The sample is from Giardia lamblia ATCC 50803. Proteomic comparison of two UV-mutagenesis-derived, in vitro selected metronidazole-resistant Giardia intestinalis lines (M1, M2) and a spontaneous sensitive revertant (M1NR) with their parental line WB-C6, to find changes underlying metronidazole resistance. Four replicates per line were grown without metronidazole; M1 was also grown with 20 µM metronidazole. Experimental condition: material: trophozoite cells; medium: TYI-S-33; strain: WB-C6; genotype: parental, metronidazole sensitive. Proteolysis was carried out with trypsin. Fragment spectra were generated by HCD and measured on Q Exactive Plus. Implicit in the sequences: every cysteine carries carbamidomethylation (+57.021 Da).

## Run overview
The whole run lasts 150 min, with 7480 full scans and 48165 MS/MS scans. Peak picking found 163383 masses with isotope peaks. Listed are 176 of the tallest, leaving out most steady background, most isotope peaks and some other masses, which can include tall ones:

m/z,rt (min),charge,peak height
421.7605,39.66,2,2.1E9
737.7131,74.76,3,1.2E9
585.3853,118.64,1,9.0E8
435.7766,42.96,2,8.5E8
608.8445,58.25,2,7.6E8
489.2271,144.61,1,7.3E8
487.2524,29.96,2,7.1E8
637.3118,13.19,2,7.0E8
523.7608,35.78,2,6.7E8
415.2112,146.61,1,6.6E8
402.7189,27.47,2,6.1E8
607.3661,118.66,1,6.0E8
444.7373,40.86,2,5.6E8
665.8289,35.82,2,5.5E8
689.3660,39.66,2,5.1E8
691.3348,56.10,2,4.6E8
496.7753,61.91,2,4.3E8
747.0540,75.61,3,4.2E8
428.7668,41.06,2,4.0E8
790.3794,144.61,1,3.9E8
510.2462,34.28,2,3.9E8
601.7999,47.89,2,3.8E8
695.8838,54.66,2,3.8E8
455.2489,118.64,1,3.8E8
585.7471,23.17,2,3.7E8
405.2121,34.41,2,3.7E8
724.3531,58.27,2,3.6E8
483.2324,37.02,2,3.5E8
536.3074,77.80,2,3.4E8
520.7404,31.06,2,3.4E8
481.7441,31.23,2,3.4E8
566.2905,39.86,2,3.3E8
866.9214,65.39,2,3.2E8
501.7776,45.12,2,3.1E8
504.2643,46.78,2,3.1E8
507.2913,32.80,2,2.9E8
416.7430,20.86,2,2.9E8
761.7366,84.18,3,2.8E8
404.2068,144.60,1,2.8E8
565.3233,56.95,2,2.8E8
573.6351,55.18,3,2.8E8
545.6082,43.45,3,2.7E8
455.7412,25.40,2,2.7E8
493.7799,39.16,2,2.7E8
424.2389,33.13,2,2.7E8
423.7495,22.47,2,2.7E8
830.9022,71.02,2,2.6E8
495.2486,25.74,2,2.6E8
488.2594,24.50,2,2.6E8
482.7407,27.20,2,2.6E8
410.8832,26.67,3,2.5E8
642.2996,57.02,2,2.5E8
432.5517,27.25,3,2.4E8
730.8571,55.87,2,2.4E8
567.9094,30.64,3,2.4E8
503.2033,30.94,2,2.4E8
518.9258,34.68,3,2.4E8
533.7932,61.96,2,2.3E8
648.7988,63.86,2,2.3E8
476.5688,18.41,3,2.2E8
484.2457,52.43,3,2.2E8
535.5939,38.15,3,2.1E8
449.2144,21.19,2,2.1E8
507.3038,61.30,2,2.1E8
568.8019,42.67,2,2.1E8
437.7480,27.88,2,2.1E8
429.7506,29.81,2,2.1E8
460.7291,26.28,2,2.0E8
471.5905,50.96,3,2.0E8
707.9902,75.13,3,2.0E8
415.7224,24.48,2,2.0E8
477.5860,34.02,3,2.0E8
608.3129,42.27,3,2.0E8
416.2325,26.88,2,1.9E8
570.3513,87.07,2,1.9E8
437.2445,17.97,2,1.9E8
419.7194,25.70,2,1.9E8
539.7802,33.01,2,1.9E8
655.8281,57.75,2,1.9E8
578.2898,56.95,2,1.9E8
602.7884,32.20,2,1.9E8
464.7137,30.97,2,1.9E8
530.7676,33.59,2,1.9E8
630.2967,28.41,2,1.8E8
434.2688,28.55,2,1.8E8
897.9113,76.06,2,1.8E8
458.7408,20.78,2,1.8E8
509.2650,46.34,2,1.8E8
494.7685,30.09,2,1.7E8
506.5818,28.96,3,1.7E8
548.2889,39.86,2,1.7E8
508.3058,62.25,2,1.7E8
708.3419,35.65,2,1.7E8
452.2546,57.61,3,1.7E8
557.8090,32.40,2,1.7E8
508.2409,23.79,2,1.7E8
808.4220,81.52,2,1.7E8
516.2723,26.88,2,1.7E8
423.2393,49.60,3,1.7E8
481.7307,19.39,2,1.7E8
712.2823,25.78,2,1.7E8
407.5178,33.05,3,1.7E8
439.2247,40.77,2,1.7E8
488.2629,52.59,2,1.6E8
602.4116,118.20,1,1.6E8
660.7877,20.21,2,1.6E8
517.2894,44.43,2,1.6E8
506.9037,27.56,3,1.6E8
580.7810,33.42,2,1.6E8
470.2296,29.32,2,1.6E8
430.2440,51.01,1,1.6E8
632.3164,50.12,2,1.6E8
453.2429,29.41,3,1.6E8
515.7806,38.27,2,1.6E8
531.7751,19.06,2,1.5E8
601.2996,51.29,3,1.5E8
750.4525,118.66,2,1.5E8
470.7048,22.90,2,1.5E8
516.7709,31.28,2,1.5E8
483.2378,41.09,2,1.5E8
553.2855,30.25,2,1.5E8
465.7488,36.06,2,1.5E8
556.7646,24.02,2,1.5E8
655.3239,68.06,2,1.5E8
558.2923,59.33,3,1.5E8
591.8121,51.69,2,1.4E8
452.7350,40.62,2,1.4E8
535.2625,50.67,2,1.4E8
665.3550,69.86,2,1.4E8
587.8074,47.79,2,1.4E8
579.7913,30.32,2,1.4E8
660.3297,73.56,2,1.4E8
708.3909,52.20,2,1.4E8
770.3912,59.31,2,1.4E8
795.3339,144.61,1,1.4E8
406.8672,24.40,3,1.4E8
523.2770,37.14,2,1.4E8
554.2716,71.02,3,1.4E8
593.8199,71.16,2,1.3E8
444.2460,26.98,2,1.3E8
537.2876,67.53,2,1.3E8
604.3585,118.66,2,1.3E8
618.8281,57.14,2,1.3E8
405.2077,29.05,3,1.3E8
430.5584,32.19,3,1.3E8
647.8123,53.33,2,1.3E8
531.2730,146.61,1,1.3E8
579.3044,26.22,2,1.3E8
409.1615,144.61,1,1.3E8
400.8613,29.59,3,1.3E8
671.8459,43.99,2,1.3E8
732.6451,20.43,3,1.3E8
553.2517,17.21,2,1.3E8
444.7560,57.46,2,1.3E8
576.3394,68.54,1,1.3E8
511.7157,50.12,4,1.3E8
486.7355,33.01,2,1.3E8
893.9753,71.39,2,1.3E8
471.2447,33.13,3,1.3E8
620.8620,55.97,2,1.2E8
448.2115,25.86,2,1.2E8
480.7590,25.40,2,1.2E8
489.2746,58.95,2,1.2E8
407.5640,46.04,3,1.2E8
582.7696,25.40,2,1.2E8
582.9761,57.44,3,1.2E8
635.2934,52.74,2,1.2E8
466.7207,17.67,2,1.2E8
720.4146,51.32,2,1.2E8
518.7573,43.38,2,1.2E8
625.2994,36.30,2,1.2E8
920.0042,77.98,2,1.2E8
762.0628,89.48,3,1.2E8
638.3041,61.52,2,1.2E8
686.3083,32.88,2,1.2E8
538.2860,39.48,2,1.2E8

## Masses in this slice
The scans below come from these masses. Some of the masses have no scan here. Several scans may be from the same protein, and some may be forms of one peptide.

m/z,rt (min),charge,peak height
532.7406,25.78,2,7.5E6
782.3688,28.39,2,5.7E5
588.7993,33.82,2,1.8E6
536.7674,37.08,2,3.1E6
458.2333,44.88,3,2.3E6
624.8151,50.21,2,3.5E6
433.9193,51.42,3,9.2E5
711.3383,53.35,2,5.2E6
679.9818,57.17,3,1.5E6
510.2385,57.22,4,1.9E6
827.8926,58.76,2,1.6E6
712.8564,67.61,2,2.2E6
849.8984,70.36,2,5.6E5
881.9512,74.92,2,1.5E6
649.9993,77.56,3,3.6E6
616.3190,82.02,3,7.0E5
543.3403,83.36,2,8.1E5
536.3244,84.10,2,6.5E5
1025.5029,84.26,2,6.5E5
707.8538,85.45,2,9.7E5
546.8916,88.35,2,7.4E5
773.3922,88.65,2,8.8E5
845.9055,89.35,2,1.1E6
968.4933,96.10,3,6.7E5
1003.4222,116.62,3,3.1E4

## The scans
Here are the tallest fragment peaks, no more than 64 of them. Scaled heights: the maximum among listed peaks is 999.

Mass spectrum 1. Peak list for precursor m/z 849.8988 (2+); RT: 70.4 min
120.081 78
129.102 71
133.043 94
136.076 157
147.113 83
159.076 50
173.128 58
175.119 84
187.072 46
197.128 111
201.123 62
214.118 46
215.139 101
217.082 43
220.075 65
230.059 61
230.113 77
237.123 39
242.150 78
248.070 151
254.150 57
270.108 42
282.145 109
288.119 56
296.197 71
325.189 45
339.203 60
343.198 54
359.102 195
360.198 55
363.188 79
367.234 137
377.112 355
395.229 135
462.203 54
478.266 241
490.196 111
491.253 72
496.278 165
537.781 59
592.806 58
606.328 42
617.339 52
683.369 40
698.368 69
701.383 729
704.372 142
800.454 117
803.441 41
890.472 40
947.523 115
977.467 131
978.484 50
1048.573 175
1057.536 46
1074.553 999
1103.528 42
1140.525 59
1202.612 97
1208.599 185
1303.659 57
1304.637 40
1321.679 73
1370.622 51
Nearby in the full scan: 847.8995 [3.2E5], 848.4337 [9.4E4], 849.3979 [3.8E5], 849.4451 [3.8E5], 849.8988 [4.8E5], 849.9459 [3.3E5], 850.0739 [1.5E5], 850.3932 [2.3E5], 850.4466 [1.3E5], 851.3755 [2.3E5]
First choice: CSELCTFVPIQSEK via the M+1 peak
Confidence: confident, 99%
Peak annotations: {"immonium F": 120.081, "y1-H2O": 129.102, "a1": 133.043, "y1": 147.113, "VP internal": 197.128, "SE internal": 217.082, "a2": 220.075, "b2-H2O": 230.059, "IQ internal": 242.150, "b2": 248.070, "PIQ internal": 339.203, "b3-H2O": 359.102, "y3": 363.188, "b3": 377.112, "a4": 462.203, "b4": 490.196, "y6-H2O": 683.369, "y6": 701.383, "y7": 800.454, "y8": 947.523, "y9": 1048.573, "y10": 1208.599, "y11": 1321.679}

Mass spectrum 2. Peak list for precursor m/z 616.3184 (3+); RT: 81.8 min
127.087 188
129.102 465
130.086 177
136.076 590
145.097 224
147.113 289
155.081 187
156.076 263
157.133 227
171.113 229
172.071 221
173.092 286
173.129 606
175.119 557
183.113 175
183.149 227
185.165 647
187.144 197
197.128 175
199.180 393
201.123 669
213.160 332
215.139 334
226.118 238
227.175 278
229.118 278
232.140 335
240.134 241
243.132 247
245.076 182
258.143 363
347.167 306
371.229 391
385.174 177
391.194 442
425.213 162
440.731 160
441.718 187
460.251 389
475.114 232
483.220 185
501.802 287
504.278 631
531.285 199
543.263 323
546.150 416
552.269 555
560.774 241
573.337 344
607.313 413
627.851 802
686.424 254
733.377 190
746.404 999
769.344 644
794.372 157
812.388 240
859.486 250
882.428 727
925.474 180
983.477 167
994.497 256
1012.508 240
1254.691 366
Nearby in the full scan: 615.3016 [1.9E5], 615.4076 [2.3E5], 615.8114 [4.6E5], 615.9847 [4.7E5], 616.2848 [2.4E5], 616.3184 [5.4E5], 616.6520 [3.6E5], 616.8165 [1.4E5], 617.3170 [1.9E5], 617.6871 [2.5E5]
First choice: TINSYLSGASTYDTILK
Confidence: doubtful, 30%
Also possible: anything else (leaning, 70%)
Peak annotations: {"y1-H2O": 129.102, "y1-NH3": 130.086, "immonium Y": 136.076, "y1": 147.113, "y3^2": 187.144, "b2-H2O": 197.128, "b2": 215.139, "b10": 994.497}

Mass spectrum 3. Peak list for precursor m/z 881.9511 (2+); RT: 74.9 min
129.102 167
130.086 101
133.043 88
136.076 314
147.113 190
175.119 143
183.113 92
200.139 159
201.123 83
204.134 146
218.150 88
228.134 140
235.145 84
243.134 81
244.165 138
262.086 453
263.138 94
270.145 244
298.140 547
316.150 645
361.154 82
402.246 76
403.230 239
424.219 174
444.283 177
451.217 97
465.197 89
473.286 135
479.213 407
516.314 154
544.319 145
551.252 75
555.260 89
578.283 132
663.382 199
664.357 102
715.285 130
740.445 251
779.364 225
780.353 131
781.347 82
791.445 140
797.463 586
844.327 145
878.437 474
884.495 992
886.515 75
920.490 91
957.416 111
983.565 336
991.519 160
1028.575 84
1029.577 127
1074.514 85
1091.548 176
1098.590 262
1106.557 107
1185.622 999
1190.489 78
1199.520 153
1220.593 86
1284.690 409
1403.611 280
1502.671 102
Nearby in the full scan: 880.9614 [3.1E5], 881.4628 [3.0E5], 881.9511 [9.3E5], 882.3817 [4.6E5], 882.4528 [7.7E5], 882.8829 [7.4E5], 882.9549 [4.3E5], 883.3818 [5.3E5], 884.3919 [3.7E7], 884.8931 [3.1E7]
First choice: DSLYVSDVSGPVAANIR
Confidence: confident, 99%
Peak annotations: {"immonium Y": 136.076, "y1": 175.119, "SL-H2O internal": 183.113, "NI-CO internal": 200.139, "SL internal": 201.123, "NI internal": 228.134, "YV-CO internal": 235.145, "YV internal": 263.138, "b3-H2O": 298.140, "b3": 316.150, "y3": 402.246, "a4": 451.217, "YVSD internal": 465.197, "y4": 473.286, "b4": 479.213, "y5": 544.319, "b5": 578.283, "y7": 740.445, "y8": 797.463, "y9": 884.495, "y10": 983.565, "y11": 1098.590, "y12": 1185.622, "y13": 1284.690}

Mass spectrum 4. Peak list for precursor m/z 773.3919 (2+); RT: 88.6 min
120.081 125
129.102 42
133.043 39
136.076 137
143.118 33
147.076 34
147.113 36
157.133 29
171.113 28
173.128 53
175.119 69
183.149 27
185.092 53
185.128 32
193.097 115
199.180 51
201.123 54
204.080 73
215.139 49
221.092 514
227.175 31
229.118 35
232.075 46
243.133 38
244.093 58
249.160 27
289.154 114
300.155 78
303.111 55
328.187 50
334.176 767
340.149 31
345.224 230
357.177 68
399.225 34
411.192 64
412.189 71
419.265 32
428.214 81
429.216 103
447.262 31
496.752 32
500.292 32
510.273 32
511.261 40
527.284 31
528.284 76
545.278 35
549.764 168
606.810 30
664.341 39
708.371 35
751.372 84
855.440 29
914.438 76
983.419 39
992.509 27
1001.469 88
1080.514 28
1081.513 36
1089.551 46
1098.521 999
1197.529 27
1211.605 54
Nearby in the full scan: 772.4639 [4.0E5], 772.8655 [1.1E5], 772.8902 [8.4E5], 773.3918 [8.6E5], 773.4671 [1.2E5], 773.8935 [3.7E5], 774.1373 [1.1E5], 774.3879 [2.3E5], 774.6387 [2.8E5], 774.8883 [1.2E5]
First choice: GYLLPSYSGFDGIR via the M+1 peak
Confidence: confident, 99%
Peak annotations: {"immonium F": 120.081, "immonium Y": 136.076, "GI-CO internal": 143.118, "GI internal": 171.113, "y1": 175.119, "PS internal": 185.092, "a2": 193.097, "LL-CO internal": 199.180, "b2": 221.092, "LL internal": 227.175, "b3": 334.176, "y3": 345.224, "a4": 419.265, "b4": 447.262, "y10^2": 549.764, "y6": 664.341, "y7": 751.372, "y8": 914.438, "y9": 1001.469, "y10-H2O": 1080.514, "y10-H2O M+1": 1081.513, "y10": 1098.521, "y11": 1211.605}

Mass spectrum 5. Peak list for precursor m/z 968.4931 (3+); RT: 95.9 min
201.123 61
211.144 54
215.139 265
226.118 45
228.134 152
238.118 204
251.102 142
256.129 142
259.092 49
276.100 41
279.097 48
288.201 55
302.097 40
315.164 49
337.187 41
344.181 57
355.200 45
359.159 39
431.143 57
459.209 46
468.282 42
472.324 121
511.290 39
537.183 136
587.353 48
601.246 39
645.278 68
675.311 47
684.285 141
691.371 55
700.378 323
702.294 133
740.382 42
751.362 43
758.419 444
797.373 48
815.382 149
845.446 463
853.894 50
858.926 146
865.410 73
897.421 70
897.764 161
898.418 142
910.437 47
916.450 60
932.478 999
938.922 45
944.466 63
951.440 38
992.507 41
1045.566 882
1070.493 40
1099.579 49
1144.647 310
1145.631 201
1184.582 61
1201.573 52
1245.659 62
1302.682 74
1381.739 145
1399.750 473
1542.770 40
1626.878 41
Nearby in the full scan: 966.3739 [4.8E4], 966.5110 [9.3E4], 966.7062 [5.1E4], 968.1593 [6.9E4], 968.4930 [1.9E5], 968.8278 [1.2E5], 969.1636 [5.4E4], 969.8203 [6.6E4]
First choice: TIEDADGITATLSTNPGTVISSGNDALIR via the M+1 peak
Confidence: confident, 98%
Peak annotations: {"LS internal": 201.123, "b2": 215.139, "PGT-H2O internal": 238.118, "PGT internal": 256.129, "y2": 288.201, "DAD internal": 302.097, "b3": 344.181, "PGTV internal": 355.200, "EDAD internal": 431.143, "b4": 459.209, "PGTVI internal": 468.282, "y4": 472.324, "y5": 587.353, "b6": 645.278, "b7-H2O": 684.285, "y14-H2O^2": 691.371, "y14^2": 700.378, "b7": 702.294, "y7": 758.419, "b8-H2O": 797.373, "b8": 815.382, "y8": 845.446, "b9-H2O": 898.418, "y9": 932.478, "y10": 1045.566, "b11-H2O": 1070.493, "y11": 1144.647, "y12": 1245.659, "y13": 1302.682, "y14-H2O": 1381.739, "y14": 1399.750}

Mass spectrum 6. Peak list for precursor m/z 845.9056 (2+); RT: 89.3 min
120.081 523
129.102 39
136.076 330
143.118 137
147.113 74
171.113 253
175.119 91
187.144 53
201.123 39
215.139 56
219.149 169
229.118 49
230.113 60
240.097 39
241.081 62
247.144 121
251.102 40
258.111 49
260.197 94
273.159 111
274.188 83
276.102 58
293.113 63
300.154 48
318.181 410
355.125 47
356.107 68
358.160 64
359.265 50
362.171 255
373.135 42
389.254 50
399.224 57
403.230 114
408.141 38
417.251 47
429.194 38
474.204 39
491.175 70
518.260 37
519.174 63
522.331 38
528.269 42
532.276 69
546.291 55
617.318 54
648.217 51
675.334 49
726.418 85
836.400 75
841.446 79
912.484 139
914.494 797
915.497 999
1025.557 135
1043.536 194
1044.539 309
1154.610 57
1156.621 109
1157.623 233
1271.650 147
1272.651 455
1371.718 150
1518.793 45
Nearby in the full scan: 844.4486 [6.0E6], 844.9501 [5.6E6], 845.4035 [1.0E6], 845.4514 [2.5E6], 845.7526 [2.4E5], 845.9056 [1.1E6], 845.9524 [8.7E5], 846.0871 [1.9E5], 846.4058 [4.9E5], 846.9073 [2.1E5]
First choice: QEDYELADGFYVLK via the M+1 peak
Confidence: confident, 99%
Peak annotations: {"immonium F": 120.081, "y1-H2O": 129.102, "immonium Y": 136.076, "y1": 147.113, "a2": 230.113, "b2-H2O": 240.097, "b2-NH3": 241.081, "b2": 258.111, "y2": 260.197, "LAD internal": 300.154, "b3-H2O": 355.125, "b3-NH3": 356.107, "y3": 359.265, "b3": 373.135, "EDY internal": 408.141, "b4-NH3": 519.174, "y4": 522.331, "b5-NH3": 648.217, "y6": 726.418, "parent-H2O^2": 836.400, "y7": 841.446, "y8": 912.484, "y10": 1154.610}

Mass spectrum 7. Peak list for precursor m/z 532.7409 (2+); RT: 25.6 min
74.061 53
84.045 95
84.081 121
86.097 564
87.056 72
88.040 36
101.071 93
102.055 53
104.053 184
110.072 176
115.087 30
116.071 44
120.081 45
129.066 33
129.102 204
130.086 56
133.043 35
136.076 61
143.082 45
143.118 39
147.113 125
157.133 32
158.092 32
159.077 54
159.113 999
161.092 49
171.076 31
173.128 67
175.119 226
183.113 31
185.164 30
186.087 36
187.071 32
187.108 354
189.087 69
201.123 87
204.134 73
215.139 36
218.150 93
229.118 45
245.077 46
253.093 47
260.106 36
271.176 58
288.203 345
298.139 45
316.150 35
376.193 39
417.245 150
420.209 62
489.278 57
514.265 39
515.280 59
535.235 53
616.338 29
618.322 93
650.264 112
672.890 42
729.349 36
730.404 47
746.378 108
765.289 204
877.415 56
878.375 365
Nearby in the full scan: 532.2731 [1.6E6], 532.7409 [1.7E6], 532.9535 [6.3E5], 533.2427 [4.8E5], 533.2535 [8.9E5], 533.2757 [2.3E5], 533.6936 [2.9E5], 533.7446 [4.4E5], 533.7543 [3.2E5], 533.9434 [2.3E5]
First choice: SVLDDDSEGK
Confidence: confident, 99%
Peak annotations: {"immonium E-H2O": 84.045, "immonium K-NH3": 84.081, "immonium L/I": 86.097, "immonium D": 88.040, "immonium E": 102.055, "y1-H2O": 129.102, "y1-NH3": 130.086, "y1": 147.113, "EG-CO internal": 159.077, "a2": 159.113, "EG internal": 187.071, "b2": 187.108, "LD-CO internal": 201.123, "y2": 204.134, "LD internal": 229.118, "y3-NH3": 316.150, "y4": 420.209, "y5": 535.235, "y6": 650.264, "y7": 765.289, "y8": 878.375}

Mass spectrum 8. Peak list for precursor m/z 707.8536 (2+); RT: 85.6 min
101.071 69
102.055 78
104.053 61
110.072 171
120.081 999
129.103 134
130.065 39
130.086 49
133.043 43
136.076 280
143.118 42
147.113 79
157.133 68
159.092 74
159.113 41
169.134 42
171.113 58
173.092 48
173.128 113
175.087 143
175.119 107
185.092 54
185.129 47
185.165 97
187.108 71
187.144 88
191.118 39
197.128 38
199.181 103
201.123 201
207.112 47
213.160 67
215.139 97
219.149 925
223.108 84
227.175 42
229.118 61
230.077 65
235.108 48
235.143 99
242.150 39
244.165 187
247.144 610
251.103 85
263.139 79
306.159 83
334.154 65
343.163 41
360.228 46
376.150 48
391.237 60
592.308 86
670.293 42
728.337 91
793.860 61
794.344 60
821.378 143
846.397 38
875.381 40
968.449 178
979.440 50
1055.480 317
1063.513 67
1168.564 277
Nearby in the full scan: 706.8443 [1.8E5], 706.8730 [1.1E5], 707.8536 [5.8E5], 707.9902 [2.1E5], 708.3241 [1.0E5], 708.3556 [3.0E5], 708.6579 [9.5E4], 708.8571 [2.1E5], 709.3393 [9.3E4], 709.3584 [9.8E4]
First choice: FVLSFNDSNFPK
Confidence: confident, 99%
Peak annotations: {"immonium F": 120.081, "y1-H2O": 129.103, "y1-NH3": 130.086, "y1": 147.113, "LS-CO internal": 173.128, "VL-CO internal": 185.165, "LS internal": 201.123, "SF-CO internal": 207.112, "VL internal": 213.160, "a2": 219.149, "ND internal": 230.077, "SF internal": 235.108, "y2": 244.165, "b2": 247.144, "b3": 360.228, "y3": 391.237, "y5": 592.308, "y7": 821.378, "y8": 968.449, "y9": 1055.480, "y10": 1168.564}

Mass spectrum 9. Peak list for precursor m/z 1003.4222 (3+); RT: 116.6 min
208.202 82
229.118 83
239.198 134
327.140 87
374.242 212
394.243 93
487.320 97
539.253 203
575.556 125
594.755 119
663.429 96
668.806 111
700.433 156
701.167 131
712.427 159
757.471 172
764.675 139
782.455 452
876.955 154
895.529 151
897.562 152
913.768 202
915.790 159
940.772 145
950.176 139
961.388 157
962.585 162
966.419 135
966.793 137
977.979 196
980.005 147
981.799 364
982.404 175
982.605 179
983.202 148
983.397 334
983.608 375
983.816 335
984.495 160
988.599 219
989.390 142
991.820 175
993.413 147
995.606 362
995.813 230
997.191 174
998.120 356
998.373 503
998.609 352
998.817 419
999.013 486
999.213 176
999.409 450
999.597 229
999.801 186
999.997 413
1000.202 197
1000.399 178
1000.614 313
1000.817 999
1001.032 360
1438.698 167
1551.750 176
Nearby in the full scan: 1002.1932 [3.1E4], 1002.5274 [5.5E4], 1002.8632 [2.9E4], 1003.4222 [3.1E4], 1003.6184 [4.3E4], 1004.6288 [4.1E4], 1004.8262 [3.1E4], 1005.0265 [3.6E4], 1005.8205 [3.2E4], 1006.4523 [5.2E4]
First choice: unassigned

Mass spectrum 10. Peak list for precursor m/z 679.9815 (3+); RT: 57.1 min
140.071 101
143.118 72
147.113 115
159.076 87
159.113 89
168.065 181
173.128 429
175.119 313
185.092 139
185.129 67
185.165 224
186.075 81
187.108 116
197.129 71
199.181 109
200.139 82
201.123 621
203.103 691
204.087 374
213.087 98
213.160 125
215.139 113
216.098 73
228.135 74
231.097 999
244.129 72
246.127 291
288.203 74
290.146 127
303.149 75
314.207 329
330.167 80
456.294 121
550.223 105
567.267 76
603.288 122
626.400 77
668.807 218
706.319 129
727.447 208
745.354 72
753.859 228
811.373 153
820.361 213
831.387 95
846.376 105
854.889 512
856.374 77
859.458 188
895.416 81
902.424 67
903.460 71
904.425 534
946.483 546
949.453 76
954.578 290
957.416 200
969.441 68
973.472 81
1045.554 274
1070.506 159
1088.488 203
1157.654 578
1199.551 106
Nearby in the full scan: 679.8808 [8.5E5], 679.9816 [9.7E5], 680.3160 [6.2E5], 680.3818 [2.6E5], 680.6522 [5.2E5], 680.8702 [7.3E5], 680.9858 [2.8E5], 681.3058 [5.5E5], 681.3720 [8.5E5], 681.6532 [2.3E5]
First choice: TEVSDGLHELHNGVMEDR
Confidence: confident, 99%
Peak annotations: {"VS-CO internal": 159.113, "y1": 175.119, "VS internal": 187.108, "a2": 203.103, "b2-H2O": 213.087, "b2": 231.097, "y2": 290.146, "b3": 330.167, "y4": 550.223, "y16^3": 603.288, "y11^2": 668.807, "y6": 706.319, "y13^2": 753.859, "y14^2": 811.373, "y7": 820.361, "y15-NH3^2": 846.376, "y15^2": 854.889, "y16-H2O^2": 895.416, "y16^2": 904.425, "y8": 957.416, "y9": 1070.506, "y10": 1199.551}

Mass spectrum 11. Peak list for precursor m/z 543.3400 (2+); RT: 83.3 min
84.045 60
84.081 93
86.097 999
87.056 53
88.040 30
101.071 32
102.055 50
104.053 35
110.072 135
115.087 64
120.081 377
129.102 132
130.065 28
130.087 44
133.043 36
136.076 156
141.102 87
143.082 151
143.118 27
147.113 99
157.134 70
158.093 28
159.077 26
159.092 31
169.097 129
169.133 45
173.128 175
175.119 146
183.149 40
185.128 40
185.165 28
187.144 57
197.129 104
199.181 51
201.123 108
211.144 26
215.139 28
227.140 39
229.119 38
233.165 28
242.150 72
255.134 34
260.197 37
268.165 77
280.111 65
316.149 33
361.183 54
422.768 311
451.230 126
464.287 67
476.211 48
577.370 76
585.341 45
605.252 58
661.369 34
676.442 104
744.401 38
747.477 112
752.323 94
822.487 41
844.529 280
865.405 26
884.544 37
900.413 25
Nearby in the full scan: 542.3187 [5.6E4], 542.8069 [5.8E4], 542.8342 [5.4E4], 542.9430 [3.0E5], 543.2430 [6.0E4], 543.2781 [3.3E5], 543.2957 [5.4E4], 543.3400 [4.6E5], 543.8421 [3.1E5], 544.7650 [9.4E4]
First choice: AAVPAVIGFLK
Confidence: confident, 99%
Peak annotations: {"immonium K-NH3": 84.081, "immonium L/I": 86.097, "a2": 115.087, "immonium F": 120.081, "y1-H2O": 129.102, "y1-NH3": 130.087, "PA-CO internal": 141.102, "b2": 143.082, "y1": 147.113, "PA internal": 169.097, "VP-CO internal": 169.133, "VP internal": 197.129, "b3": 242.150, "y2": 260.197, "AVP internal": 268.165, "y8^2": 422.768, "y4": 464.287, "y5": 577.370, "PAVIGF internal": 585.341, "y6": 676.442, "y7": 747.477, "y8": 844.529}

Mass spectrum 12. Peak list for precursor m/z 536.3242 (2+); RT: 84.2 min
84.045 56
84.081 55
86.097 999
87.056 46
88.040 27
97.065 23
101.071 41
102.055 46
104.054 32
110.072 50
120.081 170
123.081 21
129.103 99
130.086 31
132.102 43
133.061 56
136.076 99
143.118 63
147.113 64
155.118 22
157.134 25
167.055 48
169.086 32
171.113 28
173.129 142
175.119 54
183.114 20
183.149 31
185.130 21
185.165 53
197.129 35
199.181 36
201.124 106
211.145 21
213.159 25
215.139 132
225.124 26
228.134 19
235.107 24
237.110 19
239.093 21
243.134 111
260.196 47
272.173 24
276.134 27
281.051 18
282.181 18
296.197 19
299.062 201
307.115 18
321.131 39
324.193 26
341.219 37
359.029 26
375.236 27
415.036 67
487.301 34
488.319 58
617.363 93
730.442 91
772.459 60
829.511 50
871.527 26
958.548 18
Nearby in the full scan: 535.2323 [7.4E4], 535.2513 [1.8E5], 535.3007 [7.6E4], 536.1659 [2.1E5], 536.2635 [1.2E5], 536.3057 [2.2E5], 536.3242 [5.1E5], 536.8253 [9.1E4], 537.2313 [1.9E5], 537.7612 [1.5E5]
First choice: ELVIEILSR
Confidence: confident, 99%
Peak annotations: {"immonium E-H2O": 84.045, "immonium L/I": 86.097, "a1": 102.055, "LS-CO internal": 173.129, "y1": 175.119, "LS-H2O internal": 183.114, "LV-CO internal": 185.165, "LS internal": 201.124, "LV internal": 213.159, "a2": 215.139, "b2-H2O": 225.124, "b2": 243.134, "b3-H2O": 324.193, "y3": 375.236, "y4": 488.319, "y5": 617.363, "y6": 730.442, "y7": 829.511}

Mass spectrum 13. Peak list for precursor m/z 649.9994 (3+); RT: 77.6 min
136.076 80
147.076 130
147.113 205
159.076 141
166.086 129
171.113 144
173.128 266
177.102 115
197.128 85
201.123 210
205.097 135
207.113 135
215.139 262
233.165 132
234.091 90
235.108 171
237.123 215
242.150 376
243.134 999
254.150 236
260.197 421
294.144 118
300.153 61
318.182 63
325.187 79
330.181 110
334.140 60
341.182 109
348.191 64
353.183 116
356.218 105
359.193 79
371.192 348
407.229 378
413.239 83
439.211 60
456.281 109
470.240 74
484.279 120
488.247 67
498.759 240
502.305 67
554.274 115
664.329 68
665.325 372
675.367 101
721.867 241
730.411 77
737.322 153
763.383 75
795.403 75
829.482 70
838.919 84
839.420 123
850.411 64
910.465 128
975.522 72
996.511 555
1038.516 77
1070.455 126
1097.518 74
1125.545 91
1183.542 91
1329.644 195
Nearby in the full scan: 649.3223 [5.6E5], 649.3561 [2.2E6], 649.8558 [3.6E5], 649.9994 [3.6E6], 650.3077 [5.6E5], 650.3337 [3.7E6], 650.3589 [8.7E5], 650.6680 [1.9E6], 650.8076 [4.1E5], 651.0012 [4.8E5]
First choice: ASLSFIGFEPSHSNVDLK
Confidence: confident, 99%
Peak annotations: {"y1": 147.113, "b2": 159.076, "b3-H2O": 254.150, "y2": 260.197, "FIG internal": 318.182, "LSF-H2O internal": 330.181, "GFE internal": 334.140, "b4-H2O": 341.182, "LSF internal": 348.191, "b4": 359.193, "y4-H2O": 456.281, "b5-H2O": 488.247, "y9^2": 498.759, "y10-H2O^2": 554.274, "y12^2": 665.325, "y6": 675.367, "y13^2": 721.867, "y14^2": 795.403, "y15^2": 838.919, "y15^2 M+1": 839.420, "y9": 996.511, "y10": 1125.545, "y12": 1329.644}

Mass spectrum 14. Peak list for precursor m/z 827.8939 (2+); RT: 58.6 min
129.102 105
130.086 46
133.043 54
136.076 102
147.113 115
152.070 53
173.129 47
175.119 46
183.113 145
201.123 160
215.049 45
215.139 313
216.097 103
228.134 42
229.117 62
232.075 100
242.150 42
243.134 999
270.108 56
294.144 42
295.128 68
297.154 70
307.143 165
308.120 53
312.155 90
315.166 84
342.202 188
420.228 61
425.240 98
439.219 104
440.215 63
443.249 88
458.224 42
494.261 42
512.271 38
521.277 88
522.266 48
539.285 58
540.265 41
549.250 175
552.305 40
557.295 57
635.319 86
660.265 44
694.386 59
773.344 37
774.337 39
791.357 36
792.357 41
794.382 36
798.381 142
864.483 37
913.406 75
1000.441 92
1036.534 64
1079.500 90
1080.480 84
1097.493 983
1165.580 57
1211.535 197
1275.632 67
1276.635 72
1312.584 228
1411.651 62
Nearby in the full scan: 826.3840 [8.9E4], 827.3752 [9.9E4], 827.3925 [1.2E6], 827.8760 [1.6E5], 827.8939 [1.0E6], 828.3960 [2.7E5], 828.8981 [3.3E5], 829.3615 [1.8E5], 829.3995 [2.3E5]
First choice: IEVTNPSDYNTLCK via the M+1 peak
Confidence: confident, 99%
Peak annotations: {"y1-H2O": 129.102, "y1-NH3": 130.086, "immonium C(cam)": 133.043, "immonium Y": 136.076, "y1": 147.113, "VT-CO internal": 173.129, "VT-H2O internal": 183.113, "VT internal": 201.123, "a2": 215.139, "TN internal": 216.097, "EV internal": 229.117, "b2": 243.134, "VTN-H2O internal": 297.154, "y2": 307.143, "VTN internal": 315.166, "b3": 342.202, "y3": 420.228, "b4-H2O": 425.240, "b4": 443.249, "y4": 521.277, "b5-H2O": 539.285, "b5-NH3": 540.265, "y9^2": 549.250, "b5": 557.295, "y5": 635.319, "y6": 798.381, "y7": 913.406, "y8": 1000.441, "y9": 1097.493, "y10": 1211.535, "y11": 1312.584, "y12": 1411.651}

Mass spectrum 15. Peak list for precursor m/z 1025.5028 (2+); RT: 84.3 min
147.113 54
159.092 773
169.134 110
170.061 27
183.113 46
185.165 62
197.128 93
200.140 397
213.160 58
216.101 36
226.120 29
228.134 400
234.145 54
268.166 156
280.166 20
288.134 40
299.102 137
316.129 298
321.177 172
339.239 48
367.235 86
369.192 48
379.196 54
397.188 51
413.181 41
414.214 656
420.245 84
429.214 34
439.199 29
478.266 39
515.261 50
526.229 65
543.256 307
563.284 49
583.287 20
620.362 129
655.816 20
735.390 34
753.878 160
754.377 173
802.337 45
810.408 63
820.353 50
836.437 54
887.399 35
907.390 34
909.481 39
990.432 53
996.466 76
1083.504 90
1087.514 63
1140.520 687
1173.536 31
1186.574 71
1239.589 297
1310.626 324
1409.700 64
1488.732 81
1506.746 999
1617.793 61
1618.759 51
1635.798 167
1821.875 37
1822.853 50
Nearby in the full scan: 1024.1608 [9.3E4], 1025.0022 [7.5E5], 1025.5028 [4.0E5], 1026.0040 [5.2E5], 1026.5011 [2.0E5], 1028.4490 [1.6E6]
First choice: NLWEPVAVGSCTDSLVSSK via the M+1 peak
Confidence: confident, 99%
Peak annotations: {"y1": 147.113, "immonium W": 159.092, "PV-CO internal": 169.134, "LV-CO internal": 185.165, "PV internal": 197.128, "a2": 200.140, "LV internal": 213.160, "b2": 228.134, "y2": 234.145, "PVA internal": 268.166, "WE-CO internal": 288.134, "WE internal": 316.129, "y3": 321.177, "PVAV internal": 367.235, "b3-NH3": 397.188, "WEP internal": 413.181, "b3": 414.214, "y4": 420.245, "LWE internal": 429.214, "a4": 515.261, "b4-NH3": 526.229, "b4": 543.256, "y6": 620.362, "y13^2": 655.816, "y7": 735.390, "y15^2": 753.878, "y15^2 M+1": 754.377, "b7": 810.408, "y8": 836.437, "b8": 909.481, "y9": 996.466, "y10": 1083.504, "y11": 1140.520, "y12": 1239.589, "y13": 1310.626, "y14": 1409.700, "y15-H2O": 1488.732, "y15": 1506.746, "y16-H2O": 1617.793, "y16-NH3": 1618.759, "y16": 1635.798, "y17": 1821.875}

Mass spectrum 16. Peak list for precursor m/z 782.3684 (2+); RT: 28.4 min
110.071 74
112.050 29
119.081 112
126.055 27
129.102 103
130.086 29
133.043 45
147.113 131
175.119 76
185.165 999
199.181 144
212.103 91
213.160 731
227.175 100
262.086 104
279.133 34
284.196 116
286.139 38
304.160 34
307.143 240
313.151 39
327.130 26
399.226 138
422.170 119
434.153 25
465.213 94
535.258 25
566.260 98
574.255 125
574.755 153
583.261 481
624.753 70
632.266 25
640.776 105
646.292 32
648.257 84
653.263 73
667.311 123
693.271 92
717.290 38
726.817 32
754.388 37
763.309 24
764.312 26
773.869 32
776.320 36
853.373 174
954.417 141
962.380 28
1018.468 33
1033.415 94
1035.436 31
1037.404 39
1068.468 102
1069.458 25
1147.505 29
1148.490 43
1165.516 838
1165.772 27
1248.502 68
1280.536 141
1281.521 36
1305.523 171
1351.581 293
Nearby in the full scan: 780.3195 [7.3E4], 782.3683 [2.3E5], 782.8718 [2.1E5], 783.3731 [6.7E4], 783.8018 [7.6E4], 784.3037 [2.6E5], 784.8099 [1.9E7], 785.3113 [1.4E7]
First choice: IVADPNTGETTSACK
Confidence: confident, 99%
Peak annotations: {"y1-H2O": 129.102, "y1-NH3": 130.086, "immonium C(cam)": 133.043, "y1": 147.113, "a2": 185.165, "PN internal": 212.103, "b2": 213.160, "b3": 284.196, "VAD internal": 286.139, "y2": 307.143, "PNT internal": 313.151, "DPN internal": 327.130, "b4": 399.226, "y4": 465.213, "y5": 566.260, "y11-H2O^2": 574.255, "y11-H2O^2 M+1": 574.755, "y11^2": 583.261, "y12-NH3^2": 632.266, "y12^2": 640.776, "y6": 667.311, "y8": 853.373, "y9": 954.417, "y10": 1068.468, "y11-H2O": 1147.505, "y11-NH3": 1148.490, "y11": 1165.516, "y12": 1280.536, "y13": 1351.581}

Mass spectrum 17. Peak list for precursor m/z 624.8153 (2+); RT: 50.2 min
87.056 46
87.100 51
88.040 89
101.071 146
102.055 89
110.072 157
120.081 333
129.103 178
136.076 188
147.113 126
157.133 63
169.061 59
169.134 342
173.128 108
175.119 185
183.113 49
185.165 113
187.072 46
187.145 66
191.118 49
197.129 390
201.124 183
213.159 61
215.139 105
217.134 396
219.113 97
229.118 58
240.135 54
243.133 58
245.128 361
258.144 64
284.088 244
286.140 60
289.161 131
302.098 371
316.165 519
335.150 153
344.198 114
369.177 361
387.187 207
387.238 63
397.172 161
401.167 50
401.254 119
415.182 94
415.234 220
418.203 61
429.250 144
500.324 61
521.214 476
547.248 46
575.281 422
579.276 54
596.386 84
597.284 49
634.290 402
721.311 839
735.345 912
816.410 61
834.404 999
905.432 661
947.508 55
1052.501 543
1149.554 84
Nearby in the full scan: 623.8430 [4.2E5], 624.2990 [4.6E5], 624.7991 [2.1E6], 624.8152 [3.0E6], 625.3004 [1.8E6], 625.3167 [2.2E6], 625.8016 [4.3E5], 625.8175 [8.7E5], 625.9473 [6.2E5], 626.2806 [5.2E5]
First choice: VPFAISSEENR
Confidence: confident, 99%
Peak annotations: {"immonium N": 87.056, "immonium E": 102.055, "immonium F": 120.081, "a2": 169.134, "IS-CO internal": 173.128, "y1": 175.119, "IS-H2O internal": 183.113, "FA-CO internal": 191.118, "b2": 197.129, "IS internal": 201.124, "PF-CO internal": 217.134, "FA internal": 219.113, "PF internal": 245.128, "y2": 289.161, "PFA internal": 316.165, "b3": 344.198, "a4": 387.238, "b4": 415.234, "y3": 418.203, "PFAI internal": 429.250, "y4": 547.248, "y10^2": 575.281, "y6": 721.311, "y8": 905.432, "y9": 1052.501, "y10": 1149.554}

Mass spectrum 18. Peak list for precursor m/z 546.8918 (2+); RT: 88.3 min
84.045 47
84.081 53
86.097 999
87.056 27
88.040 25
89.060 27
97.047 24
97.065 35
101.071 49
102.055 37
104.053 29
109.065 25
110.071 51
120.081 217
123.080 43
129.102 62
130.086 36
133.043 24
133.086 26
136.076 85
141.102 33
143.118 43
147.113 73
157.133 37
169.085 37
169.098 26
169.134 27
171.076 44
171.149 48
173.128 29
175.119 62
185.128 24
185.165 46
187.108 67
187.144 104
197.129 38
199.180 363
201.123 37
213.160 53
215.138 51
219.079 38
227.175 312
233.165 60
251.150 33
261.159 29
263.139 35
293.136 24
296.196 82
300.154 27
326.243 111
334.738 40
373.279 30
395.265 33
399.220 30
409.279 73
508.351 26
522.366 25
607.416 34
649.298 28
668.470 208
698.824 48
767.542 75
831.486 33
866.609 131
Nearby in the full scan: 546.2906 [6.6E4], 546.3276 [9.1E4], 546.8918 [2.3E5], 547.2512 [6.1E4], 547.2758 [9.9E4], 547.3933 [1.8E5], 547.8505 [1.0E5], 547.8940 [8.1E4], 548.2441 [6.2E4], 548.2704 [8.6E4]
First choice: ILVVPVVILK
Confidence: confident, 99%
Peak annotations: {"immonium K-NH3": 84.081, "immonium L/I": 86.097, "y1-H2O": 129.102, "y1-NH3": 130.086, "y1": 147.113, "VP-CO internal": 169.134, "LV-CO internal": 185.165, "VP internal": 197.129, "a2": 199.180, "LV internal": 213.160, "b2": 227.175, "VVP internal": 296.196, "b3": 326.243, "y6^2": 334.738, "y3": 373.279, "VVPV internal": 395.265, "LVVP internal": 409.279, "b5": 522.366, "y6": 668.470, "y7": 767.542, "y8": 866.609}

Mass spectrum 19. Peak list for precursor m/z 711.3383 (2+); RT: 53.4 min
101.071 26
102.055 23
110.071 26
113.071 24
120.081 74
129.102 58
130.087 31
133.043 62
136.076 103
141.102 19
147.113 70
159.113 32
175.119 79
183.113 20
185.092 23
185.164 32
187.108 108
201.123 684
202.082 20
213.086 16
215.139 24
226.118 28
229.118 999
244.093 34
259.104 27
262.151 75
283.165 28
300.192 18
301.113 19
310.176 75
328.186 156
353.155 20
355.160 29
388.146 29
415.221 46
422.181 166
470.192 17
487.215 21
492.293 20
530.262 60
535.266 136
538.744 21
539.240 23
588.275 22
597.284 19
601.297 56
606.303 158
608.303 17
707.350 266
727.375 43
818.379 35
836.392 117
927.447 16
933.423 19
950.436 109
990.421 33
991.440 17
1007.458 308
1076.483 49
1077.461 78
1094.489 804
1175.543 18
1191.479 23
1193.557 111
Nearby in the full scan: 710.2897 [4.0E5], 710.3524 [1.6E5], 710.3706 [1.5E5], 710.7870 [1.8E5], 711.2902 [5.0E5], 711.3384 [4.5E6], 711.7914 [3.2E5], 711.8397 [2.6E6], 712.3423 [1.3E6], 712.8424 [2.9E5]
First choice: DLVSGNETALCSR
Confidence: confident, 99%
Peak annotations: {"immonium E": 102.055, "immonium C(cam)": 133.043, "VS-CO internal": 159.113, "y1": 175.119, "VS internal": 187.108, "a2": 201.123, "b2": 229.118, "NE internal": 244.093, "SGN internal": 259.104, "y2": 262.151, "a3": 300.192, "GNE internal": 301.113, "b3-H2O": 310.176, "b3": 328.186, "SGNE internal": 388.146, "b4": 415.221, "y3": 422.181, "y4": 535.266, "y10-H2O^2": 538.744, "y10-NH3^2": 539.240, "y11-H2O^2": 588.275, "y11^2": 597.284, "y5": 606.303, "y6": 707.350, "y7-H2O": 818.379, "y7": 836.392, "y8": 950.436, "y9": 1007.458, "y10-H2O": 1076.483, "y10-NH3": 1077.461, "y10": 1094.489, "y11-H2O": 1175.543, "y11": 1193.557}

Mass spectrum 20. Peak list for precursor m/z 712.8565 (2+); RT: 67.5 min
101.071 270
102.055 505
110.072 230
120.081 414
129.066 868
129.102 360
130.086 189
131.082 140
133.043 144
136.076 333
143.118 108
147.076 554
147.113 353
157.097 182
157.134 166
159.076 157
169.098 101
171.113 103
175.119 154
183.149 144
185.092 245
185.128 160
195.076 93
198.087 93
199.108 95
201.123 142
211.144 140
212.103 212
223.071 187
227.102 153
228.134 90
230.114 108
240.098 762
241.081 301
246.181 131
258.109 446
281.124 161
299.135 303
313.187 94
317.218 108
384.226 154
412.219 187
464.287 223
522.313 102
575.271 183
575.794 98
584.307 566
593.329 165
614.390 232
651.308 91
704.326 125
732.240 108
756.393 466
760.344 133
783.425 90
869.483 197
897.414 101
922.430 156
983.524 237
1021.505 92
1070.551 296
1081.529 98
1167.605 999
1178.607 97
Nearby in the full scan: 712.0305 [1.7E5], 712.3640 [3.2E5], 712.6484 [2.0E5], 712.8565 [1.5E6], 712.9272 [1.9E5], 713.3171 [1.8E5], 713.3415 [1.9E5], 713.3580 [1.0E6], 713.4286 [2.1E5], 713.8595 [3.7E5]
First choice: EQPSNIYEFAVK
Confidence: confident, 99%
Peak annotations: {"immonium Q": 101.071, "a1": 102.055, "immonium F": 120.081, "y1-H2O": 129.102, "y1-NH3": 130.086, "immonium Y": 136.076, "AV-CO internal": 143.118, "y1": 147.113, "PS-CO internal": 157.097, "AV internal": 171.113, "PS internal": 185.092, "NI internal": 228.134, "a2": 230.114, "b2-H2O": 240.098, "b2-NH3": 241.081, "y2": 246.181, "b2": 258.109, "PSN-H2O internal": 281.124, "PSN internal": 299.135, "y3": 317.218, "PSNI internal": 412.219, "y4": 464.287, "y10-NH3^2": 575.794, "y10^2": 584.307, "y5": 593.329, "b6-H2O": 651.308, "PSNIYE internal": 704.326, "y6": 756.393, "y7": 869.483, "y8": 983.524, "y9": 1070.551, "y10": 1167.605}

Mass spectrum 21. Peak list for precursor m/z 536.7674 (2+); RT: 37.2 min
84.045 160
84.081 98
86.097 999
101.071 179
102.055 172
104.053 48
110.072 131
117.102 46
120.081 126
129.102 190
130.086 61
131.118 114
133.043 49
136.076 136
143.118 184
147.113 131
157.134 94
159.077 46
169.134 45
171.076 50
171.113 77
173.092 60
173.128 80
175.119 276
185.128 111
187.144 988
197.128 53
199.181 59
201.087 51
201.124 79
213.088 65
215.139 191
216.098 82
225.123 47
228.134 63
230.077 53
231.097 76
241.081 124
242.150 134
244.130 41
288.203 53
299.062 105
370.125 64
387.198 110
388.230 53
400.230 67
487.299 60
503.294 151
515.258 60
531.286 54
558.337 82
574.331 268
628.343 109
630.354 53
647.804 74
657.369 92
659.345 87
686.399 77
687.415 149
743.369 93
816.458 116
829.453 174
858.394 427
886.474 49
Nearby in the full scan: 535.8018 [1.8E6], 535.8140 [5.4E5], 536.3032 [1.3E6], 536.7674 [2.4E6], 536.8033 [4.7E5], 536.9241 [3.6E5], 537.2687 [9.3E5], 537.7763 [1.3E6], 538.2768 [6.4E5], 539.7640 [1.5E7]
First choice: TIDDLQPDR
Confidence: confident, 99%
Peak annotations: {"immonium Q-NH3": 84.045, "immonium L/I": 86.097, "immonium Q": 101.071, "y1": 175.119, "a2": 187.144, "b2-H2O": 197.128, "b2": 215.139, "y3": 387.198, "y4": 515.258, "y5": 628.343, "y6": 743.369, "y7": 858.394}
Probably co-isolated: LAAEQAVAAAR [z=2] - b2 185.128, y4 388.230, y5 487.299, y6 558.337, y7 686.399, y9 886.474

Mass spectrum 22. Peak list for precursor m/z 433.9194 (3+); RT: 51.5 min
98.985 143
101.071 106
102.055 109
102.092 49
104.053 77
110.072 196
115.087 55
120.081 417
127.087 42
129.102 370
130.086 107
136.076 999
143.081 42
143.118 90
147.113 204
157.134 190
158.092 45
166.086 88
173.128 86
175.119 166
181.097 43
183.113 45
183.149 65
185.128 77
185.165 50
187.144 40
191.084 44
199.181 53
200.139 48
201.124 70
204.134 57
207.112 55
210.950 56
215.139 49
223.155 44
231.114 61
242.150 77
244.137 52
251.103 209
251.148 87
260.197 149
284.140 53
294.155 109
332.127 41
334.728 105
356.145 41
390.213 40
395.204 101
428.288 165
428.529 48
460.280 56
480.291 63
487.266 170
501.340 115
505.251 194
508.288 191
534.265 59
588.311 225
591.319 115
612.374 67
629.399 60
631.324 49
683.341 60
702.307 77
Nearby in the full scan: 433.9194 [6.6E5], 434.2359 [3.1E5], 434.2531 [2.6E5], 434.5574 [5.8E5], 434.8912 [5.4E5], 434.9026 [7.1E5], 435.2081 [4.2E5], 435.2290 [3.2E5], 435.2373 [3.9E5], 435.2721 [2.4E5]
First choice: HLSGIYQGALIK
Confidence: confident, 98%
Peak annotations: {"immonium Q": 101.071, "immonium H": 110.072, "y1-H2O": 129.102, "y1-NH3": 130.086, "immonium Y": 136.076, "y1": 147.113, "y3^2": 187.144, "a2": 223.155, "GAL internal": 242.150, "b2": 251.148, "y2": 260.197, "b4": 395.204, "a5": 480.291, "y5": 501.340, "b5": 508.288, "y6-NH3": 612.374, "y6": 629.399}

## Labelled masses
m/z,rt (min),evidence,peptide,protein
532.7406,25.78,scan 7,SVLDDDSEGK,"Amylo-alpha-1,6-glucosidase (A8BPE3)"
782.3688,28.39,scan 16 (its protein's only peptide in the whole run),IVADPNTGETTSACK,High cysteine membrane protein (A0A644F1Q0) (rests on one peptide)
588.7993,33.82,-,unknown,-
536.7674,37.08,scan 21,TIDDLQPDR,"Amylo-alpha-1,6-glucosidase (A8BPE3)"
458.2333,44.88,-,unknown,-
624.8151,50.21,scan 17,VPFAISSEENR,"Amylo-alpha-1,6-glucosidase (A8BPE3)"
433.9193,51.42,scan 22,HLSGIYQGALIK,Uncharacterized protein (A8BYU8)
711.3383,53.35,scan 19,DLVSGNETALCSR,"Amylo-alpha-1,6-glucosidase (A8BPE3)"
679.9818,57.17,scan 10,TEVSDGLHELHNGVMEDR,"Amylo-alpha-1,6-glucosidase (A8BPE3)"
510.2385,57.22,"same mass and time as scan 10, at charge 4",TEVSDGLHELHNGVMEDR,"Amylo-alpha-1,6-glucosidase (A8BPE3)"
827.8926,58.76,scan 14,IEVTNPSDYNTLCK via the M+1 peak,"Amylo-alpha-1,6-glucosidase (A8BPE3)"
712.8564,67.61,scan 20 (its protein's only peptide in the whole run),EQPSNIYEFAVK,Regulatory subunit of type II PKA R-subunit (A8B2Z9) (rests on one peptide)
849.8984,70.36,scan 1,CSELCTFVPIQSEK via the M+1 peak,Uncharacterized protein (A8BYU8)
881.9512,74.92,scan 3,DSLYVSDVSGPVAANIR,"Amylo-alpha-1,6-glucosidase (A8BPE3)"
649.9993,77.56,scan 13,ASLSFIGFEPSHSNVDLK,"Amylo-alpha-1,6-glucosidase (A8BPE3)"
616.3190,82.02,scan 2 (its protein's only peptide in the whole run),TINSYLSGASTYDTILK (only a guess),"Uncharacterized protein (V6TDT3), if the peptide is right (rests on one peptide)"
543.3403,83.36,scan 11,AAVPAVIGFLK,Uncharacterized protein (A8BYU8)
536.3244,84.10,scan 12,ELVIEILSR,"Amylo-alpha-1,6-glucosidase (A8BPE3)"
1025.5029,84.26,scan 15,NLWEPVAVGSCTDSLVSSK via the M+1 peak,"Amylo-alpha-1,6-glucosidase (A8BPE3)"
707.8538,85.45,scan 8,FVLSFNDSNFPK,"Amylo-alpha-1,6-glucosidase (A8BPE3)"
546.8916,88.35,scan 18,ILVVPVVILK,Uncharacterized protein (A8BYU8)
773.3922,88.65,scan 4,GYLLPSYSGFDGIR via the M+1 peak,"Amylo-alpha-1,6-glucosidase (A8BPE3)"
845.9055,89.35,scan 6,QEDYELADGFYVLK via the M+1 peak,"Amylo-alpha-1,6-glucosidase (A8BPE3)"
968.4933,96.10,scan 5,TIEDADGITATLSTNPGTVISSGNDALIR via the M+1 peak,"Amylo-alpha-1,6-glucosidase (A8BPE3)"
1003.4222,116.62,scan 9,unknown,-

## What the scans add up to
- Scans 1, 11, 18 and 22: 4 peptides of Uncharacterized protein (GL50803_0014475, A8BYU8). These scans cover residues 364-375, 729-749 and 1063-1076 of its 1143 residues.
- Scans 3, 4, 5, 6, 7, 8, 10, 12, 13, 14, 15, 17, 19 and 21: 14 peptides of Amylo-alpha-1,6-glucosidase (GL50803_0010885, A8BPE3). These scans cover residues 432-450, 467-476, 802-815, 914-945, 1014-1044, 1151-1168, 1312-1338, 1345-1353, 1471-1499 and 1567-1584 of its 1731 residues.